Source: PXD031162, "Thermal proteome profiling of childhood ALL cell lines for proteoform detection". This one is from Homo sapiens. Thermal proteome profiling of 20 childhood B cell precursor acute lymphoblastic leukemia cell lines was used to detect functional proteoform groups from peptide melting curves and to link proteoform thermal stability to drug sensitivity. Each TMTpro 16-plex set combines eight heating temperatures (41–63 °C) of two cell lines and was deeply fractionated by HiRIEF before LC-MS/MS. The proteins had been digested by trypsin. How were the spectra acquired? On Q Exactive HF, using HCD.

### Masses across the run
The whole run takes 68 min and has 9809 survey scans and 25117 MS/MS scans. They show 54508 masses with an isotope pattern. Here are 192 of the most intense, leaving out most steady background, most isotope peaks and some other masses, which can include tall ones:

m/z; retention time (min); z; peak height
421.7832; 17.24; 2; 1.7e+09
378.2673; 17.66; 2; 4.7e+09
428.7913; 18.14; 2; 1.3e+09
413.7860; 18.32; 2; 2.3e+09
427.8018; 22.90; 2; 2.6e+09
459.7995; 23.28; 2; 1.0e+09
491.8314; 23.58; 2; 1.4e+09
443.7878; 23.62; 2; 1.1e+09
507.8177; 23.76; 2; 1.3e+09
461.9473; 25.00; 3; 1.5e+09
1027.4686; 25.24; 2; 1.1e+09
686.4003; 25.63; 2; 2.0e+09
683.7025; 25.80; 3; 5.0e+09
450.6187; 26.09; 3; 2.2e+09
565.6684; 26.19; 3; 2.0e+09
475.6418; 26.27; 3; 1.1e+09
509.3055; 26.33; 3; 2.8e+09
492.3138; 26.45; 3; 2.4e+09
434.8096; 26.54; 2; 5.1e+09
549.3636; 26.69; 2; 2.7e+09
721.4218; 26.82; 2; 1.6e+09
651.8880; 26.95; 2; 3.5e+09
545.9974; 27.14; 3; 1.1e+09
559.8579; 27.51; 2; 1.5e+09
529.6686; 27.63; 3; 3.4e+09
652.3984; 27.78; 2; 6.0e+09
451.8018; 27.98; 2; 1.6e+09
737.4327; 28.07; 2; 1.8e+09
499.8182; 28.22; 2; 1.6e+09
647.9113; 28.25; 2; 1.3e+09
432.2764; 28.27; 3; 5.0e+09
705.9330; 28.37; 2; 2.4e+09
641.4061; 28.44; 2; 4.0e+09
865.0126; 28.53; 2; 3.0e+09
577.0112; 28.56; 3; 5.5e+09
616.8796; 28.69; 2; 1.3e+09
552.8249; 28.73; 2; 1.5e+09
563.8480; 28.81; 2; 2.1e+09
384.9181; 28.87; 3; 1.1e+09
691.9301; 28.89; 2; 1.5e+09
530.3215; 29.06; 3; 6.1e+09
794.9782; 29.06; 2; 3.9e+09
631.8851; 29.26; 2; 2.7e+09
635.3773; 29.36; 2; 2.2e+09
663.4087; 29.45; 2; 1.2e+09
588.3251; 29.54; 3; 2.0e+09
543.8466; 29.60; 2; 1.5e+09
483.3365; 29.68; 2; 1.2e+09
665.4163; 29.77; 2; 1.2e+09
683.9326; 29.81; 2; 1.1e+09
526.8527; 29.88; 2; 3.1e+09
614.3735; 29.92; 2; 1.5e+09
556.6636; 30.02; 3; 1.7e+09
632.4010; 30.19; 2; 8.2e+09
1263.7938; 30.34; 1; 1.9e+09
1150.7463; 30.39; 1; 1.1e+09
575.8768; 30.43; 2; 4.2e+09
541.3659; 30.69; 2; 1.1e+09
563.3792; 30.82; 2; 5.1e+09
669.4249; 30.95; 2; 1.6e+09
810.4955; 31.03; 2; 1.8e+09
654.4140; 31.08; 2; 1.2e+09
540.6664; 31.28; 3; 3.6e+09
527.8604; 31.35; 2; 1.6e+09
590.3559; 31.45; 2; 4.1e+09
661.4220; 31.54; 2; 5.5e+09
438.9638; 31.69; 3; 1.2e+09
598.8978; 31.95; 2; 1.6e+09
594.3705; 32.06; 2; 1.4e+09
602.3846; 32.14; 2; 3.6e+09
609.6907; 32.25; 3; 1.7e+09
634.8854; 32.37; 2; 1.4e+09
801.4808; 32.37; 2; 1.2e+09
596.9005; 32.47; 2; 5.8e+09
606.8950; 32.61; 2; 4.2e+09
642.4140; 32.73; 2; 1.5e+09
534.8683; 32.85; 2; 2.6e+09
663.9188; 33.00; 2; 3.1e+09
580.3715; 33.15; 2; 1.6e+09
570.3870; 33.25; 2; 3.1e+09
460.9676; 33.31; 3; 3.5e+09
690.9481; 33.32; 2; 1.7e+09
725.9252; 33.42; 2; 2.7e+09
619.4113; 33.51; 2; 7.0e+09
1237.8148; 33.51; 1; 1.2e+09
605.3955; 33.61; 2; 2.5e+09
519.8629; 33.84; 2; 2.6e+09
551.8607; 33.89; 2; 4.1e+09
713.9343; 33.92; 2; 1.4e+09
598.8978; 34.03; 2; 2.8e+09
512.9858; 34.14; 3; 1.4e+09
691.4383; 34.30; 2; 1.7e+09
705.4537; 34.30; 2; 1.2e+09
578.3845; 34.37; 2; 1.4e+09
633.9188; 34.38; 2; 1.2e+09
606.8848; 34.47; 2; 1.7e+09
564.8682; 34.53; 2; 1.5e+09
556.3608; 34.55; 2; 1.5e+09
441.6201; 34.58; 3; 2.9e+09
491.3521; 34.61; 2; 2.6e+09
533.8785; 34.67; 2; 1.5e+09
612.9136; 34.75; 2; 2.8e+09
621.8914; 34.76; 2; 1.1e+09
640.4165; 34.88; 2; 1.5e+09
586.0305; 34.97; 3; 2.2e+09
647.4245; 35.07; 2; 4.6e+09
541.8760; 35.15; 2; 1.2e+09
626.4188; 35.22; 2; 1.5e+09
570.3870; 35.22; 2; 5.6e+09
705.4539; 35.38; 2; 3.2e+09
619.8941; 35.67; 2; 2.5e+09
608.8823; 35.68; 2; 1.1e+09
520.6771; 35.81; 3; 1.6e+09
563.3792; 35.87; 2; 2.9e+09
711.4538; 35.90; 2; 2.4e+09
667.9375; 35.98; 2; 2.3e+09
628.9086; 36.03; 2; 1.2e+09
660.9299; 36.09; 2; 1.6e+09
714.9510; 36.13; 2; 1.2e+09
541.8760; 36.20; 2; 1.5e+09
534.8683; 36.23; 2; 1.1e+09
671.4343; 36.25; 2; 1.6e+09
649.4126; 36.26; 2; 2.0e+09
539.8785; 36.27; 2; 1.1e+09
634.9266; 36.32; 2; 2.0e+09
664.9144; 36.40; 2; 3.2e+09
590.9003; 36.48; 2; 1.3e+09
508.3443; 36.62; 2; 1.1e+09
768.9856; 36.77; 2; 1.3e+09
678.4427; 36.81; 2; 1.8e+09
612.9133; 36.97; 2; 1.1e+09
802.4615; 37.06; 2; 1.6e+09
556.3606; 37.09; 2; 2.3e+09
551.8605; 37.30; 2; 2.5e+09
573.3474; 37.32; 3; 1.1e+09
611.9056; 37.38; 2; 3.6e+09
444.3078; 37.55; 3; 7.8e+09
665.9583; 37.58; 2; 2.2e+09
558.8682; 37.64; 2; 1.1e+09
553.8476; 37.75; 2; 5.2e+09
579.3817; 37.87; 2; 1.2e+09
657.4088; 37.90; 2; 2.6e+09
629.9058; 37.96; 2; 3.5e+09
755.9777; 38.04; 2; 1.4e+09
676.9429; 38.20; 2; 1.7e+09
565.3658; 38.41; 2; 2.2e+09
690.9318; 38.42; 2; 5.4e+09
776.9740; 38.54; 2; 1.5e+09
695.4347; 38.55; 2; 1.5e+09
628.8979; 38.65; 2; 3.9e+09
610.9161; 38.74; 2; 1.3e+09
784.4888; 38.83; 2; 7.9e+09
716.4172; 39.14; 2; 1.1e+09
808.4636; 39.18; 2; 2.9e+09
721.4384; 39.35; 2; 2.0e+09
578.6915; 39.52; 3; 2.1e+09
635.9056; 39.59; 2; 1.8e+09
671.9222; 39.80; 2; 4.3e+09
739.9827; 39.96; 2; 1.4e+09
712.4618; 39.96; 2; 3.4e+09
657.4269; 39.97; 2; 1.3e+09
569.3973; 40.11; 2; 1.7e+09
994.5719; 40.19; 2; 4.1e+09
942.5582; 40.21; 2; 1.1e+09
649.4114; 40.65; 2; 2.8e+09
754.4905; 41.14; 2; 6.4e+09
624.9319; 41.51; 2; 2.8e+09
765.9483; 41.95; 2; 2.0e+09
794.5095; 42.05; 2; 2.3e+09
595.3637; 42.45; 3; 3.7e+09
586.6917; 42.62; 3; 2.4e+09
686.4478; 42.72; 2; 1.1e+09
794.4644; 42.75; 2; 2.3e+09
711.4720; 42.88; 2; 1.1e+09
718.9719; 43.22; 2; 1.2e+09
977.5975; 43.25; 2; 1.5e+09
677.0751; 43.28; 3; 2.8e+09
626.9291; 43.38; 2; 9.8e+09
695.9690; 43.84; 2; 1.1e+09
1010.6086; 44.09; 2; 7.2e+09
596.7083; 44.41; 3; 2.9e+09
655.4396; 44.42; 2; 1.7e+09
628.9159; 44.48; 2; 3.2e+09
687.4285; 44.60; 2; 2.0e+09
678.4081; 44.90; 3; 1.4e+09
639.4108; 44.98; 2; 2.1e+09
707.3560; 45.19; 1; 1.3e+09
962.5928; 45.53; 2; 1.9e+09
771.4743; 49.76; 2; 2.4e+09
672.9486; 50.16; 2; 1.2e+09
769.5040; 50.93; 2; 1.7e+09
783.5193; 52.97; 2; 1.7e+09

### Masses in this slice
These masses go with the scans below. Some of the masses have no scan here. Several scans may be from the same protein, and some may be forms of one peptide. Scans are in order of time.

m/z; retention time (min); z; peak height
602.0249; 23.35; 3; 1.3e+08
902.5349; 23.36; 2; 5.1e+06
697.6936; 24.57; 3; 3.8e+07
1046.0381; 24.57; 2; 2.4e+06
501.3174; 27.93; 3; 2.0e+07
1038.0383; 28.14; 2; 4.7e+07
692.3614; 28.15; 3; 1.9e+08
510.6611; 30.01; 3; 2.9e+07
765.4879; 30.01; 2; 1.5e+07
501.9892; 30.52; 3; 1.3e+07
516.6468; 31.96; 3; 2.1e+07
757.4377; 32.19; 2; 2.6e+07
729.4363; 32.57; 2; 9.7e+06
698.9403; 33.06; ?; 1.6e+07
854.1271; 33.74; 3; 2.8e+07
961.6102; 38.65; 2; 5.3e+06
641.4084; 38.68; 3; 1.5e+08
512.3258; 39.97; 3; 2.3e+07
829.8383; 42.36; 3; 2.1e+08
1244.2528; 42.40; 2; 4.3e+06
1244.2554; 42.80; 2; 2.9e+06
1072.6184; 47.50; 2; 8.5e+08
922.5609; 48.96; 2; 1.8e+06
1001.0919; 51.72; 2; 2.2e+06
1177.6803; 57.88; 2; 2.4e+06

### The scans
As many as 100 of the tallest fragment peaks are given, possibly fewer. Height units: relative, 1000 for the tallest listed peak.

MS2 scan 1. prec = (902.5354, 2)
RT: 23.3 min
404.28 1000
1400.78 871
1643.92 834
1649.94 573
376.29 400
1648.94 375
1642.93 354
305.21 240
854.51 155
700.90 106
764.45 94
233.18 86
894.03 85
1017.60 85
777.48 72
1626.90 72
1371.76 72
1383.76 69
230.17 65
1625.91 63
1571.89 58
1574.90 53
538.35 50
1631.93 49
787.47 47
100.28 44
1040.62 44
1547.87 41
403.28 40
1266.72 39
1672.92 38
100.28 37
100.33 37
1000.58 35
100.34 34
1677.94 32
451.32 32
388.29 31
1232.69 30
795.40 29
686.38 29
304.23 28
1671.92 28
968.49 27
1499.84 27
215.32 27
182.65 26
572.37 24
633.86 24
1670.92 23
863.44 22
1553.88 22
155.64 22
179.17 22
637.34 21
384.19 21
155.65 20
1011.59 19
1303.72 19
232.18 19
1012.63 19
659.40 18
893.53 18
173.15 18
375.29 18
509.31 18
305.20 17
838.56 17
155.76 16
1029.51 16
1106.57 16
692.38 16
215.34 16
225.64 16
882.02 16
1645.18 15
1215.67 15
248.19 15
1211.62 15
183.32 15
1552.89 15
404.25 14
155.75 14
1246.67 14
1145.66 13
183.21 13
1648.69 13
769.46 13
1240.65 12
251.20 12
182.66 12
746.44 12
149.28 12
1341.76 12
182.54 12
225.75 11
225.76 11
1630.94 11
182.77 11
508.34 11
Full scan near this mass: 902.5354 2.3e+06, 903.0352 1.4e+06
Plausible peptides: {"(+304.21)-VPASQPRPESK(+304.21)": "99%"}
Source protein: Ras GTPase-activating protein-binding protein 1 (G3BP1, Q13283)
Fragment ions: 305.21 [intact tag], 376.29 [a1], 384.19 [internal PASQ], 404.28 [b1], 451.32 [y1], 509.31 [y6++], 538.35 [y2], 572.37 [b3], 633.86 [b9++], 637.34 [internal PASQPR], 659.40 [b4], 692.38 [y10-NH3++], 700.90 [y10++], 746.44 [y4-H2O], 764.45 [y4], 769.46 [b5-H2O], 787.47 [b5], 893.53 [prec-H2O++], 894.03 [prec-NH3++], 1000.58 [y6-NH3], 1012.63 [a7], 1017.60 [y6], 1040.62 [b7], 1145.66 [y7], 1215.67 [y8-NH3], 1232.69 [y8], 1266.72 [b9], 1303.72 [y9], 1383.76 [y10-NH3], 1400.78 [y10]

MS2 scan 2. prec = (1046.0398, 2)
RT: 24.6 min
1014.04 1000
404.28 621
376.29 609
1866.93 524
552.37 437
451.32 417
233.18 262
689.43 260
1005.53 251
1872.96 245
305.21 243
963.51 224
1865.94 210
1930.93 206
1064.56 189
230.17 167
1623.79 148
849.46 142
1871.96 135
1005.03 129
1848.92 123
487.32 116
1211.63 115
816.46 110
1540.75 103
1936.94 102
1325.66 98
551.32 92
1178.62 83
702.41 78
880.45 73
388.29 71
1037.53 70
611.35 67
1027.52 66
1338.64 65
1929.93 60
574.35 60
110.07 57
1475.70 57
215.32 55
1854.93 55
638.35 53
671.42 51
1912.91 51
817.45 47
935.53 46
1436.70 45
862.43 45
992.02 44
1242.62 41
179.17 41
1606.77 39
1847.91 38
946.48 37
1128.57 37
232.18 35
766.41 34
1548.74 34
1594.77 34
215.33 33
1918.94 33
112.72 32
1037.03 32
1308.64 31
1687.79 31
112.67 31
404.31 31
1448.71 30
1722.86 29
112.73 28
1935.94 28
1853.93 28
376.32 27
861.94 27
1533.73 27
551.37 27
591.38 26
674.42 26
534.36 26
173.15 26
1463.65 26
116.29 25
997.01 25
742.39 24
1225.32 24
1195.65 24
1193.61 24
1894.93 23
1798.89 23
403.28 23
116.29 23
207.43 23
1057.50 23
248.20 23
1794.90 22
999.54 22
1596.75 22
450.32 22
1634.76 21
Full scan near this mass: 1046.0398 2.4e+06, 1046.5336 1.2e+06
Plausible peptides: {"(+304.21)-VM(+15.99)SQNFTNC(+57.02)HTK(+304.21)": "99%"}
Source protein: Ras GTPase-activating protein-binding protein 1 (G3BP1, Q13283)
Fragment ions: 110.07 [immonium H], 305.21 [intact tag], 376.29 [a1], 404.28 [b1], 451.32 [y1], 487.32 [b2-CH4SO], 534.36 [y2-H2O], 551.32 [b2], 552.37 [y2], 574.35 [b3-CH4SO], 638.35 [b3], 671.42 [y3-H2O], 689.43 [y3], 702.41 [b4-CH4SO], 766.41 [b4], 816.46 [b5-CH4SO], 849.46 [y4], 862.43 [b5-H2O], 880.45 [b5], 946.48 [y5-NH3], 963.51 [y5], 1014.04 [prec-CH4SO++], 1027.52 [b6], 1037.03 [prec-H2O++], 1037.53 [prec-NH3++], 1064.56 [y6], 1128.57 [b7], 1178.62 [b8-CH4SO], 1193.61 [y7-H2O], 1211.63 [y7], 1242.62 [b8], 1308.64 [y8-NH3], 1325.66 [y8], 1338.64 [b9-CH4SO], 1436.70 [y9-NH3], 1475.70 [b10-CH4SO], 1540.75 [y10], 1623.79 [y11-CH4SO], 1687.79 [y11]

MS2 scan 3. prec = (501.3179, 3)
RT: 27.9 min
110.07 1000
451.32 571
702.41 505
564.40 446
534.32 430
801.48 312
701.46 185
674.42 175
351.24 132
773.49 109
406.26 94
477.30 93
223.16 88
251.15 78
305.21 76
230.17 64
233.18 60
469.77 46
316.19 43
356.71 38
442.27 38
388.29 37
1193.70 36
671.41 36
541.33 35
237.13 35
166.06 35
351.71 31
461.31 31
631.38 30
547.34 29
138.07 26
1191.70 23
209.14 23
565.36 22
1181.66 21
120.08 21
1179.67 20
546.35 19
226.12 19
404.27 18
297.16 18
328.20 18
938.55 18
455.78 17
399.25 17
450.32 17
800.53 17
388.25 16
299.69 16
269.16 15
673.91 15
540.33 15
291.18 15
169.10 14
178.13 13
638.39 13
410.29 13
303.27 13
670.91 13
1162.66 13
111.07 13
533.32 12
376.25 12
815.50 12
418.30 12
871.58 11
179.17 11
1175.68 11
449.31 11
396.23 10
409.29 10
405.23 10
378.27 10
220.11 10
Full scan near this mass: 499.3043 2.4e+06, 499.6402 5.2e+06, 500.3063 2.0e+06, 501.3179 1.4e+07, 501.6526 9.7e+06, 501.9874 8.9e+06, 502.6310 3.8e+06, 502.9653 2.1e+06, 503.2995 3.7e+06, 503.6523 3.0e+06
Plausible peptides: {"(+304.21)-TAGPAVHLK(+304.21)": "99%"}
Source protein: Mediator of RNA polymerase II transcription subunit 16 (MED16, Q9Y2X0)
Fragment ions: 110.07 [immonium H], 169.10 [internal PA], 209.14 [internal VH-CO], 223.16 [internal HL-CO], 226.12 [internal AGP], 237.13 [internal VH], 251.15 [internal HL], 297.16 [internal AGPA], 305.21 [intact tag], 351.24 [y3++], 378.27 [a1], 405.23 [internal PAVH], 406.26 [b1], 449.31 [a2], 451.32 [y1], 469.77 [b7++], 477.30 [b2], 534.32 [b3], 540.33 [y8-NH3++], 564.40 [y2], 631.38 [b4], 674.42 [a5], 701.46 [y3], 702.41 [b5], 773.49 [a6], 800.53 [y4], 801.48 [b6], 871.58 [y5], 938.55 [b7]

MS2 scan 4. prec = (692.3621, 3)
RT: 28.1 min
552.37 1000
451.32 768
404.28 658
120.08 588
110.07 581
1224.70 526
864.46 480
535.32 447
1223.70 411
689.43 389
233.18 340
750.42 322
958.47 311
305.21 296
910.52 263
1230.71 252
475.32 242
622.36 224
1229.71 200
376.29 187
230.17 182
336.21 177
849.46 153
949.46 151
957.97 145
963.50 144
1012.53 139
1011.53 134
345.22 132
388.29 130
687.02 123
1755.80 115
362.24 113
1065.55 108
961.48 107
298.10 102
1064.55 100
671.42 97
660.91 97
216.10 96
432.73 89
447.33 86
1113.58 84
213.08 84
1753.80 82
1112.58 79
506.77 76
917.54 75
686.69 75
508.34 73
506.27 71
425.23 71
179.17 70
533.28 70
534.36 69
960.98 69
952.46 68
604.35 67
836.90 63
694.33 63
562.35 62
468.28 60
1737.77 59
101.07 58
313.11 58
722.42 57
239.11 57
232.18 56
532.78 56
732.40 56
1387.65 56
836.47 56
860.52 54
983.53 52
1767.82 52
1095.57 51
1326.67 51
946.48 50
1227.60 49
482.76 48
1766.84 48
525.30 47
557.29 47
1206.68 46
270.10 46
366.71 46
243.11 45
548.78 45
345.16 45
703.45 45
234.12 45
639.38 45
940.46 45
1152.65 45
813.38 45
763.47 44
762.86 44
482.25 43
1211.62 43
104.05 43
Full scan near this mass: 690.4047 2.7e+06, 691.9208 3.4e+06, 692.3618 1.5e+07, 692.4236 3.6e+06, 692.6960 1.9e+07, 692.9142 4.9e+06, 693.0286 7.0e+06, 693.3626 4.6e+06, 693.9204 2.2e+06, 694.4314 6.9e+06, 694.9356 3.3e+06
Against scan 2, this peptide measures about 16.00 Da lighter. The peaks in common include scan 2's b1, y1, y2, y3, y4, y5, y6 and y7. Moved by the same mass: that scan's b2 to 535.32, b3 to 622.36, b4 to 750.42, b5 to 864.46, b6 to 1011.53.
Plausible peptides: {"(+304.21)-VMSQNFTNC(+57.02)HTK(+304.21)": "99%"}
Source protein: Ras GTPase-activating protein-binding protein 1 (G3BP1, Q13283)
Fragment ions: 101.07 [immonium Q], 104.05 [immonium M], 110.07 [immonium H], 120.08 [immonium F], 216.10 [internal SQ], 239.11 [internal HT], 243.11 [internal QN], 270.10 [internal C(+57.02)H-CO], 298.10 [internal C(+57.02)H], 305.21 [intact tag], 336.21 [y3-H2O++], 345.22 [y3++], 376.29 [a1], 404.28 [b1], 425.23 [y4++], 451.32 [y1], 482.25 [y5++], 482.76 [y5++ isotope], 532.78 [y6++], 533.28 [y6++ isotope], 534.36 [y2-H2O], 535.32 [b2], 552.37 [y2], 604.35 [b3-H2O], 622.36 [b3], 671.42 [y3-H2O], 689.43 [y3], 722.42 [a4], 732.40 [b4-H2O], 750.42 [b4], 849.46 [y4], 864.46 [b5], 946.48 [y5-NH3], 963.50 [y5], 983.53 [a6], 1011.53 [b6], 1012.53 [b6 isotope], 1064.55 [y6], 1065.55 [y6 isotope], 1112.58 [b7], 1113.58 [b7 isotope], 1211.62 [y7]

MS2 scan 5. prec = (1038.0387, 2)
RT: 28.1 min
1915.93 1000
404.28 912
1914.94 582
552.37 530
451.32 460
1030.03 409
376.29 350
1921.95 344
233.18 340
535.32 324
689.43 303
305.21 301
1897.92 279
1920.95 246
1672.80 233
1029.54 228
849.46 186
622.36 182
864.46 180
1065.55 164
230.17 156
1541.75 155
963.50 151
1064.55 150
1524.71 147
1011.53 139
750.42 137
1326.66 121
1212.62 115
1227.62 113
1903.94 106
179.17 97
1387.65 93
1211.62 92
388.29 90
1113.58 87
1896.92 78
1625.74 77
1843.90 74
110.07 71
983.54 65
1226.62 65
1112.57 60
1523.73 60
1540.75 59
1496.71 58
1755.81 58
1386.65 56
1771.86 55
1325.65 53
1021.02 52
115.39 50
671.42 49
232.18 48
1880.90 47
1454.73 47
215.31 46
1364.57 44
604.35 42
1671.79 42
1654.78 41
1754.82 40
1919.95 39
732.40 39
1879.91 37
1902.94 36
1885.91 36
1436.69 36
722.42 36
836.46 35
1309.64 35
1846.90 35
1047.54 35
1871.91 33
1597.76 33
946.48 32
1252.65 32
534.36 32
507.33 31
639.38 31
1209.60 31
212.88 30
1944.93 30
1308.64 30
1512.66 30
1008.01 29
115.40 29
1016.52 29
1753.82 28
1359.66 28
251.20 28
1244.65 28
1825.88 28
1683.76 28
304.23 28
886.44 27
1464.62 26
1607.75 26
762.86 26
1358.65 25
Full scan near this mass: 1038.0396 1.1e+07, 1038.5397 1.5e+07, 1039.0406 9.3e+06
The same neutral mass as scan 4, at another charge and at about the same time. The peaks in common include that scan's b7, y1, y2, y3, y4, y5, y6 and y7.
Plausible peptides: {"(+304.21)-VMSQNFTNC(+57.02)HTK(+304.21)": "99%"}
Source protein: Ras GTPase-activating protein-binding protein 1 (G3BP1, Q13283)
Fragment ions: 110.07 [immonium H], 305.21 [intact tag], 376.29 [a1], 404.28 [b1], 451.32 [y1], 507.33 [a2], 534.36 [y2-H2O], 535.32 [b2], 552.37 [y2], 604.35 [b3-H2O], 622.36 [b3], 671.42 [y3-H2O], 689.43 [y3], 722.42 [a4], 732.40 [b4-H2O], 750.42 [b4], 836.46 [a5], 849.46 [y4], 864.46 [b5], 946.48 [y5-NH3], 963.50 [y5], 983.54 [a6], 1011.53 [b6], 1064.55 [y6], 1065.55 [y6 isotope], 1112.57 [b7], 1209.60 [b8-NH3], 1211.62 [y7], 1212.62 [y7 isotope], 1226.62 [b8], 1308.64 [y8-NH3], 1309.64 [y8-NH3 isotope], 1325.65 [y8], 1358.65 [a9], 1359.66 [a9 isotope], 1386.65 [b9], 1387.65 [b9 isotope], 1436.69 [y9-NH3], 1540.75 [y10], 1654.78 [y11-NH3], 1671.79 [y11]

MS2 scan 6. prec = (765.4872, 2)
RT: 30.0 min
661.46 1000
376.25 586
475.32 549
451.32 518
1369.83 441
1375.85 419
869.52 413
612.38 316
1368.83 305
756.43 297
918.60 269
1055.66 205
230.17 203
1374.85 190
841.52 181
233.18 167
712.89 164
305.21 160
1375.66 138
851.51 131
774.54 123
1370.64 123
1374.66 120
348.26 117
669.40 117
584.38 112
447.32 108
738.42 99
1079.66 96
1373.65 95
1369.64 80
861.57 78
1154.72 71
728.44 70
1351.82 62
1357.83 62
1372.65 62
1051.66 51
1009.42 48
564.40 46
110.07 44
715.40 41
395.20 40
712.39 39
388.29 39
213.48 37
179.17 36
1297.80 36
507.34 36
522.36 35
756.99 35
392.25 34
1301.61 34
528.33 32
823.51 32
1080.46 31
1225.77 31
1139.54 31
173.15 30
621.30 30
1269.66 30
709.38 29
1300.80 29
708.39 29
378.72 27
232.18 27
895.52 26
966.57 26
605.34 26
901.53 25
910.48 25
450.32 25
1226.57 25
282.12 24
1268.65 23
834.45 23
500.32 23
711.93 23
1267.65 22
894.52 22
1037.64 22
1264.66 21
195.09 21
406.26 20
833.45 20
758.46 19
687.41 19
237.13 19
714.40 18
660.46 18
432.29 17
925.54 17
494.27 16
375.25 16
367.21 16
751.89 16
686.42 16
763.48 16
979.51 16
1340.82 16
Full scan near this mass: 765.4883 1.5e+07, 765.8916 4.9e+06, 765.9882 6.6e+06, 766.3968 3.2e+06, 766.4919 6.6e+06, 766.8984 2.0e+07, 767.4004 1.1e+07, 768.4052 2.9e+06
Plausible peptides: {"(+304.21)-AVHGSLPIK(+304.21)": "99%"}
Source protein: Pre-mRNA-processing factor 39 (PRPF39, Q86UA1)
Fragment ions: 110.07 [immonium H], 195.09 [internal HG], 237.13 [internal VH], 282.12 [internal HGS], 305.21 [intact tag], 348.26 [a1], 376.25 [b1], 378.72 [b5++], 395.20 [internal HGSL], 447.32 [a2], 451.32 [y1], 475.32 [b2], 528.33 [y7++], 564.40 [y2], 584.38 [a3], 612.38 [b3], 661.46 [y3], 669.40 [b4], 728.44 [a5], 738.42 [b5-H2O], 756.43 [b5], 774.54 [y4], 841.52 [a6], 851.51 [b6-H2O], 861.57 [y5], 869.52 [b6], 918.60 [y6], 966.57 [b7], 1037.64 [y7-H2O], 1051.66 [a8], 1055.66 [y7], 1079.66 [b8], 1154.72 [y8]

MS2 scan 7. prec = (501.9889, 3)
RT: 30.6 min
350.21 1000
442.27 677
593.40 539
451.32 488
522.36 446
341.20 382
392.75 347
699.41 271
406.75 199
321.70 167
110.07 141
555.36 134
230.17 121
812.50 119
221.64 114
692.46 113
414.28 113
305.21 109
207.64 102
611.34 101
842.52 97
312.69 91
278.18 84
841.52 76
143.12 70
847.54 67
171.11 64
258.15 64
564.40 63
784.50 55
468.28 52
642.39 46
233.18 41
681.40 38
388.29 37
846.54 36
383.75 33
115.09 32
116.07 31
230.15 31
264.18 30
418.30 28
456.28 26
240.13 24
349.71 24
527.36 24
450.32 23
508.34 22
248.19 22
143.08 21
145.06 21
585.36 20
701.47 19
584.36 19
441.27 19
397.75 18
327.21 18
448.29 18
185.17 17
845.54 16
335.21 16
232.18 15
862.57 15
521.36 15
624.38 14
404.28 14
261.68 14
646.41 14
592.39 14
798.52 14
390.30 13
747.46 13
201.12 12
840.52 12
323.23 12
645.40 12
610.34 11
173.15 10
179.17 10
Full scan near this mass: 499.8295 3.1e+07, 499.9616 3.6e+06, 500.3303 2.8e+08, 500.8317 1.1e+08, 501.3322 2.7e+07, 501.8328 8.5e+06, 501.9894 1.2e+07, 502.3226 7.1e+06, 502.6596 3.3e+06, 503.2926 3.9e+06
Plausible peptides: {"(+304.21)-HISGLVAAK(+304.21)": "99%"}
Source protein: Serine hydroxymethyltransferase, mitochondrial (SHMT2, P34897)
Fragment ions: 110.07 [immonium H], 115.09 [internal AA-CO], 143.08 [internal AA], 143.12 [internal GL-CO], 145.06 [internal SG], 171.11 [internal GL], 201.12 [internal IS], 221.64 [b1++], 240.13 [internal ISG-H2O], 258.15 [internal ISG], 261.68 [y2++], 278.18 [b2++], 305.21 [intact tag], 312.69 [b3-H2O++], 321.70 [b3++], 341.20 [b4-H2O++], 350.21 [b4++], 397.75 [b5-H2O++], 406.75 [b5++], 414.28 [a1], 442.27 [b1], 451.32 [y1], 456.28 [b6++], 522.36 [y2], 527.36 [a2], 555.36 [b2], 593.40 [y3], 624.38 [b3-H2O], 642.39 [b3], 681.40 [b4-H2O], 692.46 [y4], 699.41 [b4], 784.50 [a5], 812.50 [b5], 845.54 [y6-NH3], 862.57 [y6]

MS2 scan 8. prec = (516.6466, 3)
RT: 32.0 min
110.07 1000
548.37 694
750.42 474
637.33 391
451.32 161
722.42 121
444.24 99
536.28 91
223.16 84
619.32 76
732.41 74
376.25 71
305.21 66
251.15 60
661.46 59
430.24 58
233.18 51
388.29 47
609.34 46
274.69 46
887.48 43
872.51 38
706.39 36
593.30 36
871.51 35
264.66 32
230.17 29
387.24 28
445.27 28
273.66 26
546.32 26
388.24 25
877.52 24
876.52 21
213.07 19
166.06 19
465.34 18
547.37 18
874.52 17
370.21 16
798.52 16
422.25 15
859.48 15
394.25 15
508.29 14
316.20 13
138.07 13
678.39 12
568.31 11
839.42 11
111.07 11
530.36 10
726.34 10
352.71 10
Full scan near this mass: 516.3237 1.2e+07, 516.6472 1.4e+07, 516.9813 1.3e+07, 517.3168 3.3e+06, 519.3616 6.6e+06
Plausible peptides: {"(+304.21)-AC(+57.02)TIHLPK(+304.21)": "99%"}
Source protein: Pre-mRNA-processing factor 39 (PRPF39, Q86UA1)
Fragment ions: 110.07 [immonium H], 223.16 [internal IH-CO], 251.15 [internal IH], 274.69 [y2++], 305.21 [intact tag], 376.25 [b1], 444.24 [b5++], 451.32 [y1], 508.29 [a2], 530.36 [y2-H2O], 536.28 [b2], 548.37 [y2], 609.34 [a3], 619.32 [b3-H2O], 637.33 [b3], 661.46 [y3], 722.42 [a4], 732.41 [b4-H2O], 750.42 [b4], 798.52 [y4], 859.48 [a5], 887.48 [b5]

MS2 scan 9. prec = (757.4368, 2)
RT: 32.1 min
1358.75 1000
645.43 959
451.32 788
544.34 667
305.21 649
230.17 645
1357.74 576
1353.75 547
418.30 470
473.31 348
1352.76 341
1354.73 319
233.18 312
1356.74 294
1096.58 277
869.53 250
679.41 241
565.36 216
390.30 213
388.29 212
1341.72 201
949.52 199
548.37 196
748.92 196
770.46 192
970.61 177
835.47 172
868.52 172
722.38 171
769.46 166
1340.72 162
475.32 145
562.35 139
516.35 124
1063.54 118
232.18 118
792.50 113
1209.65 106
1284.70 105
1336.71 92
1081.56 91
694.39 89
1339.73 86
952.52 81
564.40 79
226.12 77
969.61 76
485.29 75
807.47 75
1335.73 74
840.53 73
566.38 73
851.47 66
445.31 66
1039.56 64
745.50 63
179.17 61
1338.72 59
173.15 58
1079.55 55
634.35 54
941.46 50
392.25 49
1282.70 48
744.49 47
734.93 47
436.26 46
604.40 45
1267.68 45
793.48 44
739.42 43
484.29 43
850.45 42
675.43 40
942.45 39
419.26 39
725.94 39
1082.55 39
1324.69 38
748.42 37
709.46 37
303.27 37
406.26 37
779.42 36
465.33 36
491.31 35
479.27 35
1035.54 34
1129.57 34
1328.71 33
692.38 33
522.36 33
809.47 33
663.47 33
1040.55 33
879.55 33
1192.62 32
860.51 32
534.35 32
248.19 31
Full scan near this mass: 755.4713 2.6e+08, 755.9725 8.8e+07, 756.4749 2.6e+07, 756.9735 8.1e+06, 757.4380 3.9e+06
Plausible peptides: {"(+304.21)-LGSC(+57.02)LNNK(+304.21)": "99%"}
Source protein: Serine hydroxymethyltransferase, mitochondrial (SHMT2, P34897) (or a close relative)
Fragment ions: 305.21 [intact tag], 390.30 [a1], 418.30 [b1], 451.32 [y1], 475.32 [b2], 534.35 [a3], 544.34 [b3-H2O], 562.35 [b3], 565.36 [y2], 679.41 [y3], 694.39 [a4], 722.38 [b4], 748.92 [prec-NH3++], 792.50 [y4], 807.47 [a5], 835.47 [b5], 949.52 [b6], 952.52 [y5], 1039.56 [y6], 1079.55 [y7-NH3], 1096.58 [y7]

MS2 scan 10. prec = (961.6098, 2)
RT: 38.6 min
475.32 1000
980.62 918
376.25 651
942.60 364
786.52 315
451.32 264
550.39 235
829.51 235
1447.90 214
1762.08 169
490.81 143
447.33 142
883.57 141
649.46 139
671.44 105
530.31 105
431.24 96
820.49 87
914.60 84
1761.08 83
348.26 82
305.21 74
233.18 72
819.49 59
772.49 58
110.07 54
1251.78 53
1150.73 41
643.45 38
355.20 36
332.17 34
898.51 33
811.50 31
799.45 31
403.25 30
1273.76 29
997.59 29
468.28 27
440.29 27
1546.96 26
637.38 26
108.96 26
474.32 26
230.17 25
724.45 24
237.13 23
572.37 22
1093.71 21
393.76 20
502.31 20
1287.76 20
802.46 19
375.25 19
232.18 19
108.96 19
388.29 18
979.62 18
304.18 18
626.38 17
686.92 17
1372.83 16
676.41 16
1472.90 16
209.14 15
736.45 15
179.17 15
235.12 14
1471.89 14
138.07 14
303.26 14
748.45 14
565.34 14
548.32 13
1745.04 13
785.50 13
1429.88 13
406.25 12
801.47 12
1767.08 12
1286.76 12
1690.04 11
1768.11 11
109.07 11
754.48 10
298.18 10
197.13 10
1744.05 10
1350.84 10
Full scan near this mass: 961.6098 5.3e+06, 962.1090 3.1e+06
Plausible peptides: {"(+304.21)-AVPVTGIPPHVVK(+304.21)": "99%"}
Source protein: Ras GTPase-activating protein-binding protein 1 (G3BP1, Q13283)
Fragment ions: 110.07 [immonium H], 197.13 [internal VP], 209.14 [internal HV-CO], 235.12 [internal PH], 237.13 [internal HV], 298.18 [internal PVT], 305.21 [intact tag], 332.17 [internal PPH], 348.26 [a1], 355.20 [internal PVTG], 376.25 [b1], 431.24 [internal PPHV], 447.33 [a2], 451.32 [y1], 468.28 [internal PVTGI], 475.32 [b2], 490.81 [y6++], 530.31 [internal PPHVV], 550.39 [y2], 565.34 [internal PVTGIP], 572.37 [b3], 637.38 [b10++], 643.45 [a4], 649.46 [y3], 671.44 [b4], 686.92 [b11++], 724.45 [y11++], 736.45 [b12++], 754.48 [b5-H2O], 772.49 [b5], 786.52 [y4], 811.50 [b6-H2O], 829.51 [b6], 883.57 [y5], 914.60 [a7], 942.60 [b7], 980.62 [y6], 1093.71 [y7], 1150.73 [y8], 1251.78 [y9], 1273.76 [b10], 1350.84 [y10], 1372.83 [b11], 1429.88 [y11-H2O], 1447.90 [y11], 1471.89 [b12], 1472.90 [b12 isotope], 1546.96 [y12]

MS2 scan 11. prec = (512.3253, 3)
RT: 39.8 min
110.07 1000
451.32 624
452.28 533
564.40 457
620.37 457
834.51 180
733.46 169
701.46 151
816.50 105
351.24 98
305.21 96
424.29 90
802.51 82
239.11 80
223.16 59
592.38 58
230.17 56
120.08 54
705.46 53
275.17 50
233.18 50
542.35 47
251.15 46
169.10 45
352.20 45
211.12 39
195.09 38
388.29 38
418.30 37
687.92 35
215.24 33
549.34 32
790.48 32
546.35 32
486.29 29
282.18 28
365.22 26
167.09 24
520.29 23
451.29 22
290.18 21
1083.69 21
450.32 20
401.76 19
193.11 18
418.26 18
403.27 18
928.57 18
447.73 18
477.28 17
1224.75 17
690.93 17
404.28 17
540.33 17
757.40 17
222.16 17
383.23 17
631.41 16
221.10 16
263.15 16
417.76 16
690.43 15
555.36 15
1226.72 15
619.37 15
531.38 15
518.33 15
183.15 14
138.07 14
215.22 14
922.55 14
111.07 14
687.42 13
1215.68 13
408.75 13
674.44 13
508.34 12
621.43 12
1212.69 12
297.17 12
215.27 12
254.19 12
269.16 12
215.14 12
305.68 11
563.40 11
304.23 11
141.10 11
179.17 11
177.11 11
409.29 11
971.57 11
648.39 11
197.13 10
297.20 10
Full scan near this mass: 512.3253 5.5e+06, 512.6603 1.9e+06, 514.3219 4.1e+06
Plausible peptides: {"(+304.21)-FPAITHLK(+304.21)": "99%"}
Source protein: Mediator of RNA polymerase II transcription subunit 16 (MED16, Q9Y2X0)
Fragment ions: 110.07 [immonium H], 120.08 [immonium F], 141.10 [internal PA-CO], 169.10 [internal PA], 197.13 [internal IT-H2O], 211.12 [internal TH-CO], 215.14 [internal IT], 221.10 [internal TH-H2O], 223.16 [internal HL-CO], 239.11 [internal TH], 251.15 [internal HL], 282.18 [internal PAI], 305.21 [intact tag], 351.24 [y3++], 352.20 [internal ITH], 383.23 [internal PAIT], 401.76 [y4++], 424.29 [a1], 451.32 [y1], 452.28 [b1], 477.28 [b6-H2O++], 486.29 [b6++], 520.29 [internal PAITH], 542.35 [y7++], 549.34 [b2], 564.40 [y2], 592.38 [a3], 620.37 [b3], 701.46 [y3], 705.46 [a4], 733.46 [b4], 802.51 [y4], 816.50 [b5-H2O], 834.51 [b5], 971.57 [b6], 1083.69 [y7]

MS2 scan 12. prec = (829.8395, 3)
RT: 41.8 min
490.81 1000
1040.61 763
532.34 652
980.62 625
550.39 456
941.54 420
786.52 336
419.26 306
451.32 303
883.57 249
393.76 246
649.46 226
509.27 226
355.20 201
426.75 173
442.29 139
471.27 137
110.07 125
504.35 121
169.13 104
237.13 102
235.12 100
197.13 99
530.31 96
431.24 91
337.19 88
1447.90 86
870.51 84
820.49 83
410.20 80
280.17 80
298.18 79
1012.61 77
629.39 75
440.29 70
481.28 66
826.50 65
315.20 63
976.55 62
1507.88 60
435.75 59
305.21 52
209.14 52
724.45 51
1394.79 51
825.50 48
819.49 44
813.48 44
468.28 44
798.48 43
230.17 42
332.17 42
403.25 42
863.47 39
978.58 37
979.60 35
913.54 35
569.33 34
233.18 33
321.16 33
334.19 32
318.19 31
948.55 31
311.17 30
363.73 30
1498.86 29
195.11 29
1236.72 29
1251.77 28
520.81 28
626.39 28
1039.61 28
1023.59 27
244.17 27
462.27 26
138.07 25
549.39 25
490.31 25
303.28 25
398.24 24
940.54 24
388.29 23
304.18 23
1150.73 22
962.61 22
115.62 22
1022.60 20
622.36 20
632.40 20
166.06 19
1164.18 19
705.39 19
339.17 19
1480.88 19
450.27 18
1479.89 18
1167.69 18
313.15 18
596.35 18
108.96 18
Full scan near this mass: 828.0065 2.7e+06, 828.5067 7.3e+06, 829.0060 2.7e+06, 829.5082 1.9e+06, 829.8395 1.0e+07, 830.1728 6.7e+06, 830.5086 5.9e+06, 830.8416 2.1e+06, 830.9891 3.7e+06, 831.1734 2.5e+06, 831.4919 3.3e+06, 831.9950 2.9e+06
Against scan 10, the neutral mass is about 565.29 Da heavier. Shared peaks include that scan's y4, y5, y6, y6++, y8, y9, y11 and y11++. Moved by the same mass: scan 10's b1 to 941.54 (b7 here), b2 to 1040.61 (b8 here), b4 to 1236.72 (b10 here), b6 to 1394.79 (b12 here), b7 to 1507.88 (b13 here).
Plausible peptides: {"(+304.21)-NLPPSGAVPVTGIPPHVVK(+304.21)": "99%"}
Source protein: Ras GTPase-activating protein-binding protein 1 (G3BP1, Q13283)
Fragment ions: 110.07 [immonium H], 169.13 [internal VP-CO], 195.11 [internal PP], 197.13 [internal VP], 209.14 [internal HV-CO], 235.12 [internal PH], 237.13 [internal HV], 280.17 [internal PVT-H2O], 298.18 [internal PVT], 305.21 [intact tag], 313.15 [internal PSGA], 332.17 [internal PPH], 334.19 [internal PHV], 339.17 [internal PPSG], 355.20 [internal PVTG], 393.76 [y4++], 410.20 [internal PPSGA], 419.26 [b1], 431.24 [internal PPHV], 442.29 [y5++], 451.32 [y1], 468.28 [internal PVTGI], 490.81 [y6++], 504.35 [a2], 509.27 [internal PPSGAV], 530.31 [internal PPHVV], 532.34 [b2], 550.39 [y2], 626.39 [y9++], 629.39 [b3], 649.46 [y3], 724.45 [y11++], 786.52 [y4], 813.48 [b5], 870.51 [b6], 883.57 [y5], 913.54 [a7], 941.54 [b7], 978.58 [y17++], 980.62 [y6], 1012.61 [a8], 1022.60 [b8-H2O], 1023.59 [b8-NH3], 1040.61 [b8], 1150.73 [y8], 1236.72 [b10], 1251.77 [y9], 1394.79 [b12], 1447.90 [y11], 1479.89 [a13], 1507.88 [b13]

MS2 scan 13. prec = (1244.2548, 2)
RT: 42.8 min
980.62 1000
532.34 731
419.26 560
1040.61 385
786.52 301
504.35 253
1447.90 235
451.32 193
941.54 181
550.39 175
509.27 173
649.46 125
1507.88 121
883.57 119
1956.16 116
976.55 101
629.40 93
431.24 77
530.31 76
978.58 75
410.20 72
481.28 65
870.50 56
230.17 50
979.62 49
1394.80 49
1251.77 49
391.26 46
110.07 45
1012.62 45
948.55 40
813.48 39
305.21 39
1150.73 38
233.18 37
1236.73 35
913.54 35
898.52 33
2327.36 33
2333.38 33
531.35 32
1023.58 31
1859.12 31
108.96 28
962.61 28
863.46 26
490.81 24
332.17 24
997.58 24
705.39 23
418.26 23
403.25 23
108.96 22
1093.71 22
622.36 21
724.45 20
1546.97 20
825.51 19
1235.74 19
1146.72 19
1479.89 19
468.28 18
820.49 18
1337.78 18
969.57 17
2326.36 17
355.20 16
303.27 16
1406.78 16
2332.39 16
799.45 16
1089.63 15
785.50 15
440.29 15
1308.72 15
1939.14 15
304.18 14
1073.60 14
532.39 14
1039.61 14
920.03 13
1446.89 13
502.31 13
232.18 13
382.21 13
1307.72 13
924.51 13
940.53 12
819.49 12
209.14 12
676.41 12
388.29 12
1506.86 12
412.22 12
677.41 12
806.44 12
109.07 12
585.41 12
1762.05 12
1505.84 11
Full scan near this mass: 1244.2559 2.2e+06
The same neutral mass as scan 12, in a different charge state. Recurring here: scan 12's y4, y5, y6, y8, y9, y11, y11++ and y17++.
Plausible peptides: {"(+304.21)-NLPPSGAVPVTGIPPHVVK(+304.21)": "99%"}
Source protein: Ras GTPase-activating protein-binding protein 1 (G3BP1, Q13283)
Fragment ions: 110.07 [immonium H], 305.21 [intact tag], 332.17 [internal PPH], 355.20 [internal PVTG], 391.26 [a1], 410.20 [internal PPSGA], 412.22 [internal PSGAV], 419.26 [b1], 431.24 [internal PPHV], 451.32 [y1], 468.28 [internal PVTGI], 504.35 [a2], 509.27 [internal PPSGAV], 530.31 [internal PPHVV], 532.34 [b2], 550.39 [y2], 629.40 [b3], 649.46 [y3], 724.45 [y11++], 786.52 [y4], 813.48 [b5], 870.50 [b6], 883.57 [y5], 913.54 [a7], 920.03 [b16++], 924.51 [b7-NH3], 941.54 [b7], 969.57 [b17++], 978.58 [y17++], 980.62 [y6], 1012.62 [a8], 1023.58 [b8-NH3], 1040.61 [b8], 1093.71 [y7], 1150.73 [y8], 1235.74 [prec-NH3++], 1236.73 [b10], 1251.77 [y9], 1337.78 [b11], 1394.80 [b12], 1447.90 [y11], 1479.89 [a13], 1507.88 [b13], 1546.97 [y12], 1762.05 [y15], 1859.12 [y16], 1939.14 [y17-NH3], 1956.16 [y17]

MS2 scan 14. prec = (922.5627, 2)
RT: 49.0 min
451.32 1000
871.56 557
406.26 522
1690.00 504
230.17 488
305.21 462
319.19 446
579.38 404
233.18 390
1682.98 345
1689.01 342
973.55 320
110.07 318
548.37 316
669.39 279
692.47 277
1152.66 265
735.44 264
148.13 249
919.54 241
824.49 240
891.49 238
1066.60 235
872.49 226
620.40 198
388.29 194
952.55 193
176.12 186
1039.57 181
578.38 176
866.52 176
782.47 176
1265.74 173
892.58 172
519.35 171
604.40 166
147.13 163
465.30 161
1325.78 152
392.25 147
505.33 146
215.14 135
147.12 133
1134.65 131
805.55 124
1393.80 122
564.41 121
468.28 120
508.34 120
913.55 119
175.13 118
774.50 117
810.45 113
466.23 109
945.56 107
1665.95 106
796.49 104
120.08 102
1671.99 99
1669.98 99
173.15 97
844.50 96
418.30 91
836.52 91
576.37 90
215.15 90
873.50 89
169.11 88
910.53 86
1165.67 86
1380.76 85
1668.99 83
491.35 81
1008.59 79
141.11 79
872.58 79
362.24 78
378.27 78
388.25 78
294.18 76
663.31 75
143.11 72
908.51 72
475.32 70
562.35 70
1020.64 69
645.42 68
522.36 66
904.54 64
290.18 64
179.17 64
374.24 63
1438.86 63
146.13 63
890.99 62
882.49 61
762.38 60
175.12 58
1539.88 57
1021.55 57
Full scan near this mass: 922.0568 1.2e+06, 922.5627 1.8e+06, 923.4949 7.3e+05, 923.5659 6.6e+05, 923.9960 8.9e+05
Plausible peptides: {"(+304.21)-TITGFQSLIQK(+304.21)": "99%"}
Source protein: Myotubularin-related protein 10 (MTMR10, Q9NXD2)
Fragment ions: 120.08 [immonium F], 305.21 [intact tag], 378.27 [a1], 406.26 [b1], 451.32 [y1], 491.35 [a2], 519.35 [b2], 562.35 [y2-NH3], 579.38 [y2], 620.40 [b3], 692.47 [y3], 796.49 [a5], 805.55 [y4], 824.49 [b5], 892.58 [y5], 913.55 [prec-H2O++], 952.55 [b6], 1020.64 [y6], 1021.55 [b7-H2O], 1039.57 [b7], 1134.65 [b8-H2O], 1152.66 [b8], 1265.74 [b9], 1325.78 [y9], 1393.80 [b10], 1438.86 [y10]

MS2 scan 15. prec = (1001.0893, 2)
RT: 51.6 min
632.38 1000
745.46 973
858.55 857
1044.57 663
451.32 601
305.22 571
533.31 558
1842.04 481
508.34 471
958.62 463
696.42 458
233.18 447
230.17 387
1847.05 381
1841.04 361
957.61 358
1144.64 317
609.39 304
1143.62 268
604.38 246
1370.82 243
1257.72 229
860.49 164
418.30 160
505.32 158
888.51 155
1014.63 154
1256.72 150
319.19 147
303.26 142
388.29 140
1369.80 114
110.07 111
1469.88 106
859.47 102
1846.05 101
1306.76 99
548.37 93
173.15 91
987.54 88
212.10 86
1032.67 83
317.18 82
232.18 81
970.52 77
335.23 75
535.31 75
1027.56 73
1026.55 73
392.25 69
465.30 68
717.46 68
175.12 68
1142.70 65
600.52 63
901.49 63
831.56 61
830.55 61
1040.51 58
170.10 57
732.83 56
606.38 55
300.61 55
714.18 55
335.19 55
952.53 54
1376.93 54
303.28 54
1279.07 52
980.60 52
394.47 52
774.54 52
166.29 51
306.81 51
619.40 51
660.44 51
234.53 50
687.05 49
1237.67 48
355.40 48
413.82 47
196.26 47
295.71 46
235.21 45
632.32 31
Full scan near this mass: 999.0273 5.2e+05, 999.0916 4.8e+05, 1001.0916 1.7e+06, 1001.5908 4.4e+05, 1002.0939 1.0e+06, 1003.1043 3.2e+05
Plausible peptides: {"(+304.21)-PMVLLVGQYSTGK(+304.21)": "99%"}
Source protein: EH domain-containing protein 1 (EHD1, Q9H4M9) (or a close relative)
Fragment ions: 305.22 [intact tag], 451.32 [y1], 505.32 [a2], 508.34 [y2], 533.31 [b2], 604.38 [a3], 609.39 [y3], 632.38 [b3], 696.42 [y4], 745.46 [b4], 830.55 [a5], 831.56 [a5 isotope], 858.55 [b5], 957.61 [b6], 970.52 [y6-NH3], 987.54 [y6], 1014.63 [b7], 1026.55 [y7-H2O], 1027.56 [y7-H2O isotope], 1044.57 [y7], 1142.70 [b8], 1256.72 [y9], 1257.72 [y9 isotope], 1369.80 [y10]

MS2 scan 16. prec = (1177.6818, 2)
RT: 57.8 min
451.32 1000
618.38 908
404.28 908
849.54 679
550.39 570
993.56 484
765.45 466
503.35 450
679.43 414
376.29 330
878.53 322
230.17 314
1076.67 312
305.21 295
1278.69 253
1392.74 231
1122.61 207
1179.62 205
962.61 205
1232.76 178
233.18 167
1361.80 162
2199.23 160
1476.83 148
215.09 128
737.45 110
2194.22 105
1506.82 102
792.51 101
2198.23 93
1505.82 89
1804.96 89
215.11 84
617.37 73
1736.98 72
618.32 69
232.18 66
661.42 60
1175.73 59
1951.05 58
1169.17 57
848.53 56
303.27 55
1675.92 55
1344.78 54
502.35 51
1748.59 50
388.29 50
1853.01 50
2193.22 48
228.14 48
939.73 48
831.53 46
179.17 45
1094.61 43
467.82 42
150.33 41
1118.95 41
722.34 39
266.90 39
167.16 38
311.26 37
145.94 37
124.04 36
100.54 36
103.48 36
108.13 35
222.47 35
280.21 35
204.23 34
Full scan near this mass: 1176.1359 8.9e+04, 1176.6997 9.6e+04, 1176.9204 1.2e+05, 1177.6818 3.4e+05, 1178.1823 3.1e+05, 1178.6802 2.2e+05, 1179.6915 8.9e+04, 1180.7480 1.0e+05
Plausible peptides: {"(+304.21)-VVDFIDEGVNIGLEVK(+304.21)": "99%"}
Source protein: Serine hydroxymethyltransferase, mitochondrial (SHMT2, P34897)
Fragment ions: 228.14 [internal NI], 305.21 [intact tag], 376.29 [a1], 404.28 [b1], 451.32 [y1], 503.35 [b2], 550.39 [y2], 618.38 [b3], 661.42 [y3-H2O], 679.43 [y3], 737.45 [a4], 765.45 [b4], 792.51 [y4], 831.53 [y5-H2O], 849.54 [y5], 878.53 [b5], 962.61 [y6], 993.56 [b6], 1076.67 [y7], 1094.61 [a7], 1122.61 [b7], 1169.17 [prec-NH3++], 1175.73 [y8], 1179.62 [b8], 1232.76 [y9], 1278.69 [b9], 1344.78 [y10-NH3], 1361.80 [y10], 1392.74 [b10], 1476.83 [y11], 1505.82 [b11], 1506.82 [b11 isotope], 1675.92 [b13], 1736.98 [y13], 1804.96 [b14]

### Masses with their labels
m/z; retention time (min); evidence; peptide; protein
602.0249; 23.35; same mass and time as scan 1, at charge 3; (+304.21)-VPASQPRPESK(+304.21); G3BP1
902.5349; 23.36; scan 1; (+304.21)-VPASQPRPESK(+304.21); G3BP1
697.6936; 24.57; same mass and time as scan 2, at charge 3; (+304.21)-VM(+15.99)SQNFTNC(+57.02)HTK(+304.21); G3BP1
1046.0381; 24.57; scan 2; (+304.21)-VM(+15.99)SQNFTNC(+57.02)HTK(+304.21); G3BP1
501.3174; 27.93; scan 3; (+304.21)-TAGPAVHLK(+304.21); MED16
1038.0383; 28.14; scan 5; (+304.21)-VMSQNFTNC(+57.02)HTK(+304.21); G3BP1
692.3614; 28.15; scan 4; (+304.21)-VMSQNFTNC(+57.02)HTK(+304.21); G3BP1
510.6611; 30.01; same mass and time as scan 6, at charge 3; (+304.21)-AVHGSLPIK(+304.21); PRPF39
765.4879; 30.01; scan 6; (+304.21)-AVHGSLPIK(+304.21); PRPF39
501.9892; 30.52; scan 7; (+304.21)-HISGLVAAK(+304.21); SHMT2
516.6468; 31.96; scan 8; (+304.21)-AC(+57.02)TIHLPK(+304.21); PRPF39
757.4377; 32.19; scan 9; (+304.21)-LGSC(+57.02)LNNK(+304.21); SHMT2 (or a close relative)
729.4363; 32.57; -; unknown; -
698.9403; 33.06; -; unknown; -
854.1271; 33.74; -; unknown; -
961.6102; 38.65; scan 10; (+304.21)-AVPVTGIPPHVVK(+304.21); G3BP1
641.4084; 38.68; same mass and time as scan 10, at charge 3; (+304.21)-AVPVTGIPPHVVK(+304.21); G3BP1
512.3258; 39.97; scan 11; (+304.21)-FPAITHLK(+304.21); MED16
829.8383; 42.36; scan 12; (+304.21)-NLPPSGAVPVTGIPPHVVK(+304.21); G3BP1
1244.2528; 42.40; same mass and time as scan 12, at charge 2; (+304.21)-NLPPSGAVPVTGIPPHVVK(+304.21); G3BP1
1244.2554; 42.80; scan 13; (+304.21)-NLPPSGAVPVTGIPPHVVK(+304.21); G3BP1
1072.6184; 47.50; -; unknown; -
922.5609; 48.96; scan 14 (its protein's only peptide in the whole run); (+304.21)-TITGFQSLIQK(+304.21); MTMR10 (rests on one peptide)
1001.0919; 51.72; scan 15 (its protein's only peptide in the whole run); (+304.21)-PMVLLVGQYSTGK(+304.21); EHD1 (or a close relative) (rests on one peptide)
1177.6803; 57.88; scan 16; (+304.21)-VVDFIDEGVNIGLEVK(+304.21); SHMT2

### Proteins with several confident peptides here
- Scans 1, 2, 4, 5, 10, 12 and 13: 4 peptides of Ras GTPase-activating protein-binding protein 1 (G3BP1, Q13283). These scans cover residues 65-76 and 258-287 of its 466 residues.
- Scans 3 and 11: 2 peptides of Mediator of RNA polymerase II transcription subunit 16 (MED16, Q9Y2X0). These scans cover residues 277-284 and 424-432 of its 877 residues.
- Scans 6 and 8: 2 peptides of Pre-mRNA-processing factor 39 (PRPF39, Q86UA1). These scans cover residues 412-419 and 556-564 of its 669 residues.
- Scans 7, 9 and 16: 3 peptides of Serine hydroxymethyltransferase, mitochondrial (SHMT2, P34897). These scans cover residues 88-95, 254-262 and 444-459 of its 504 residues. 1 of the peptides could also come from a close relative.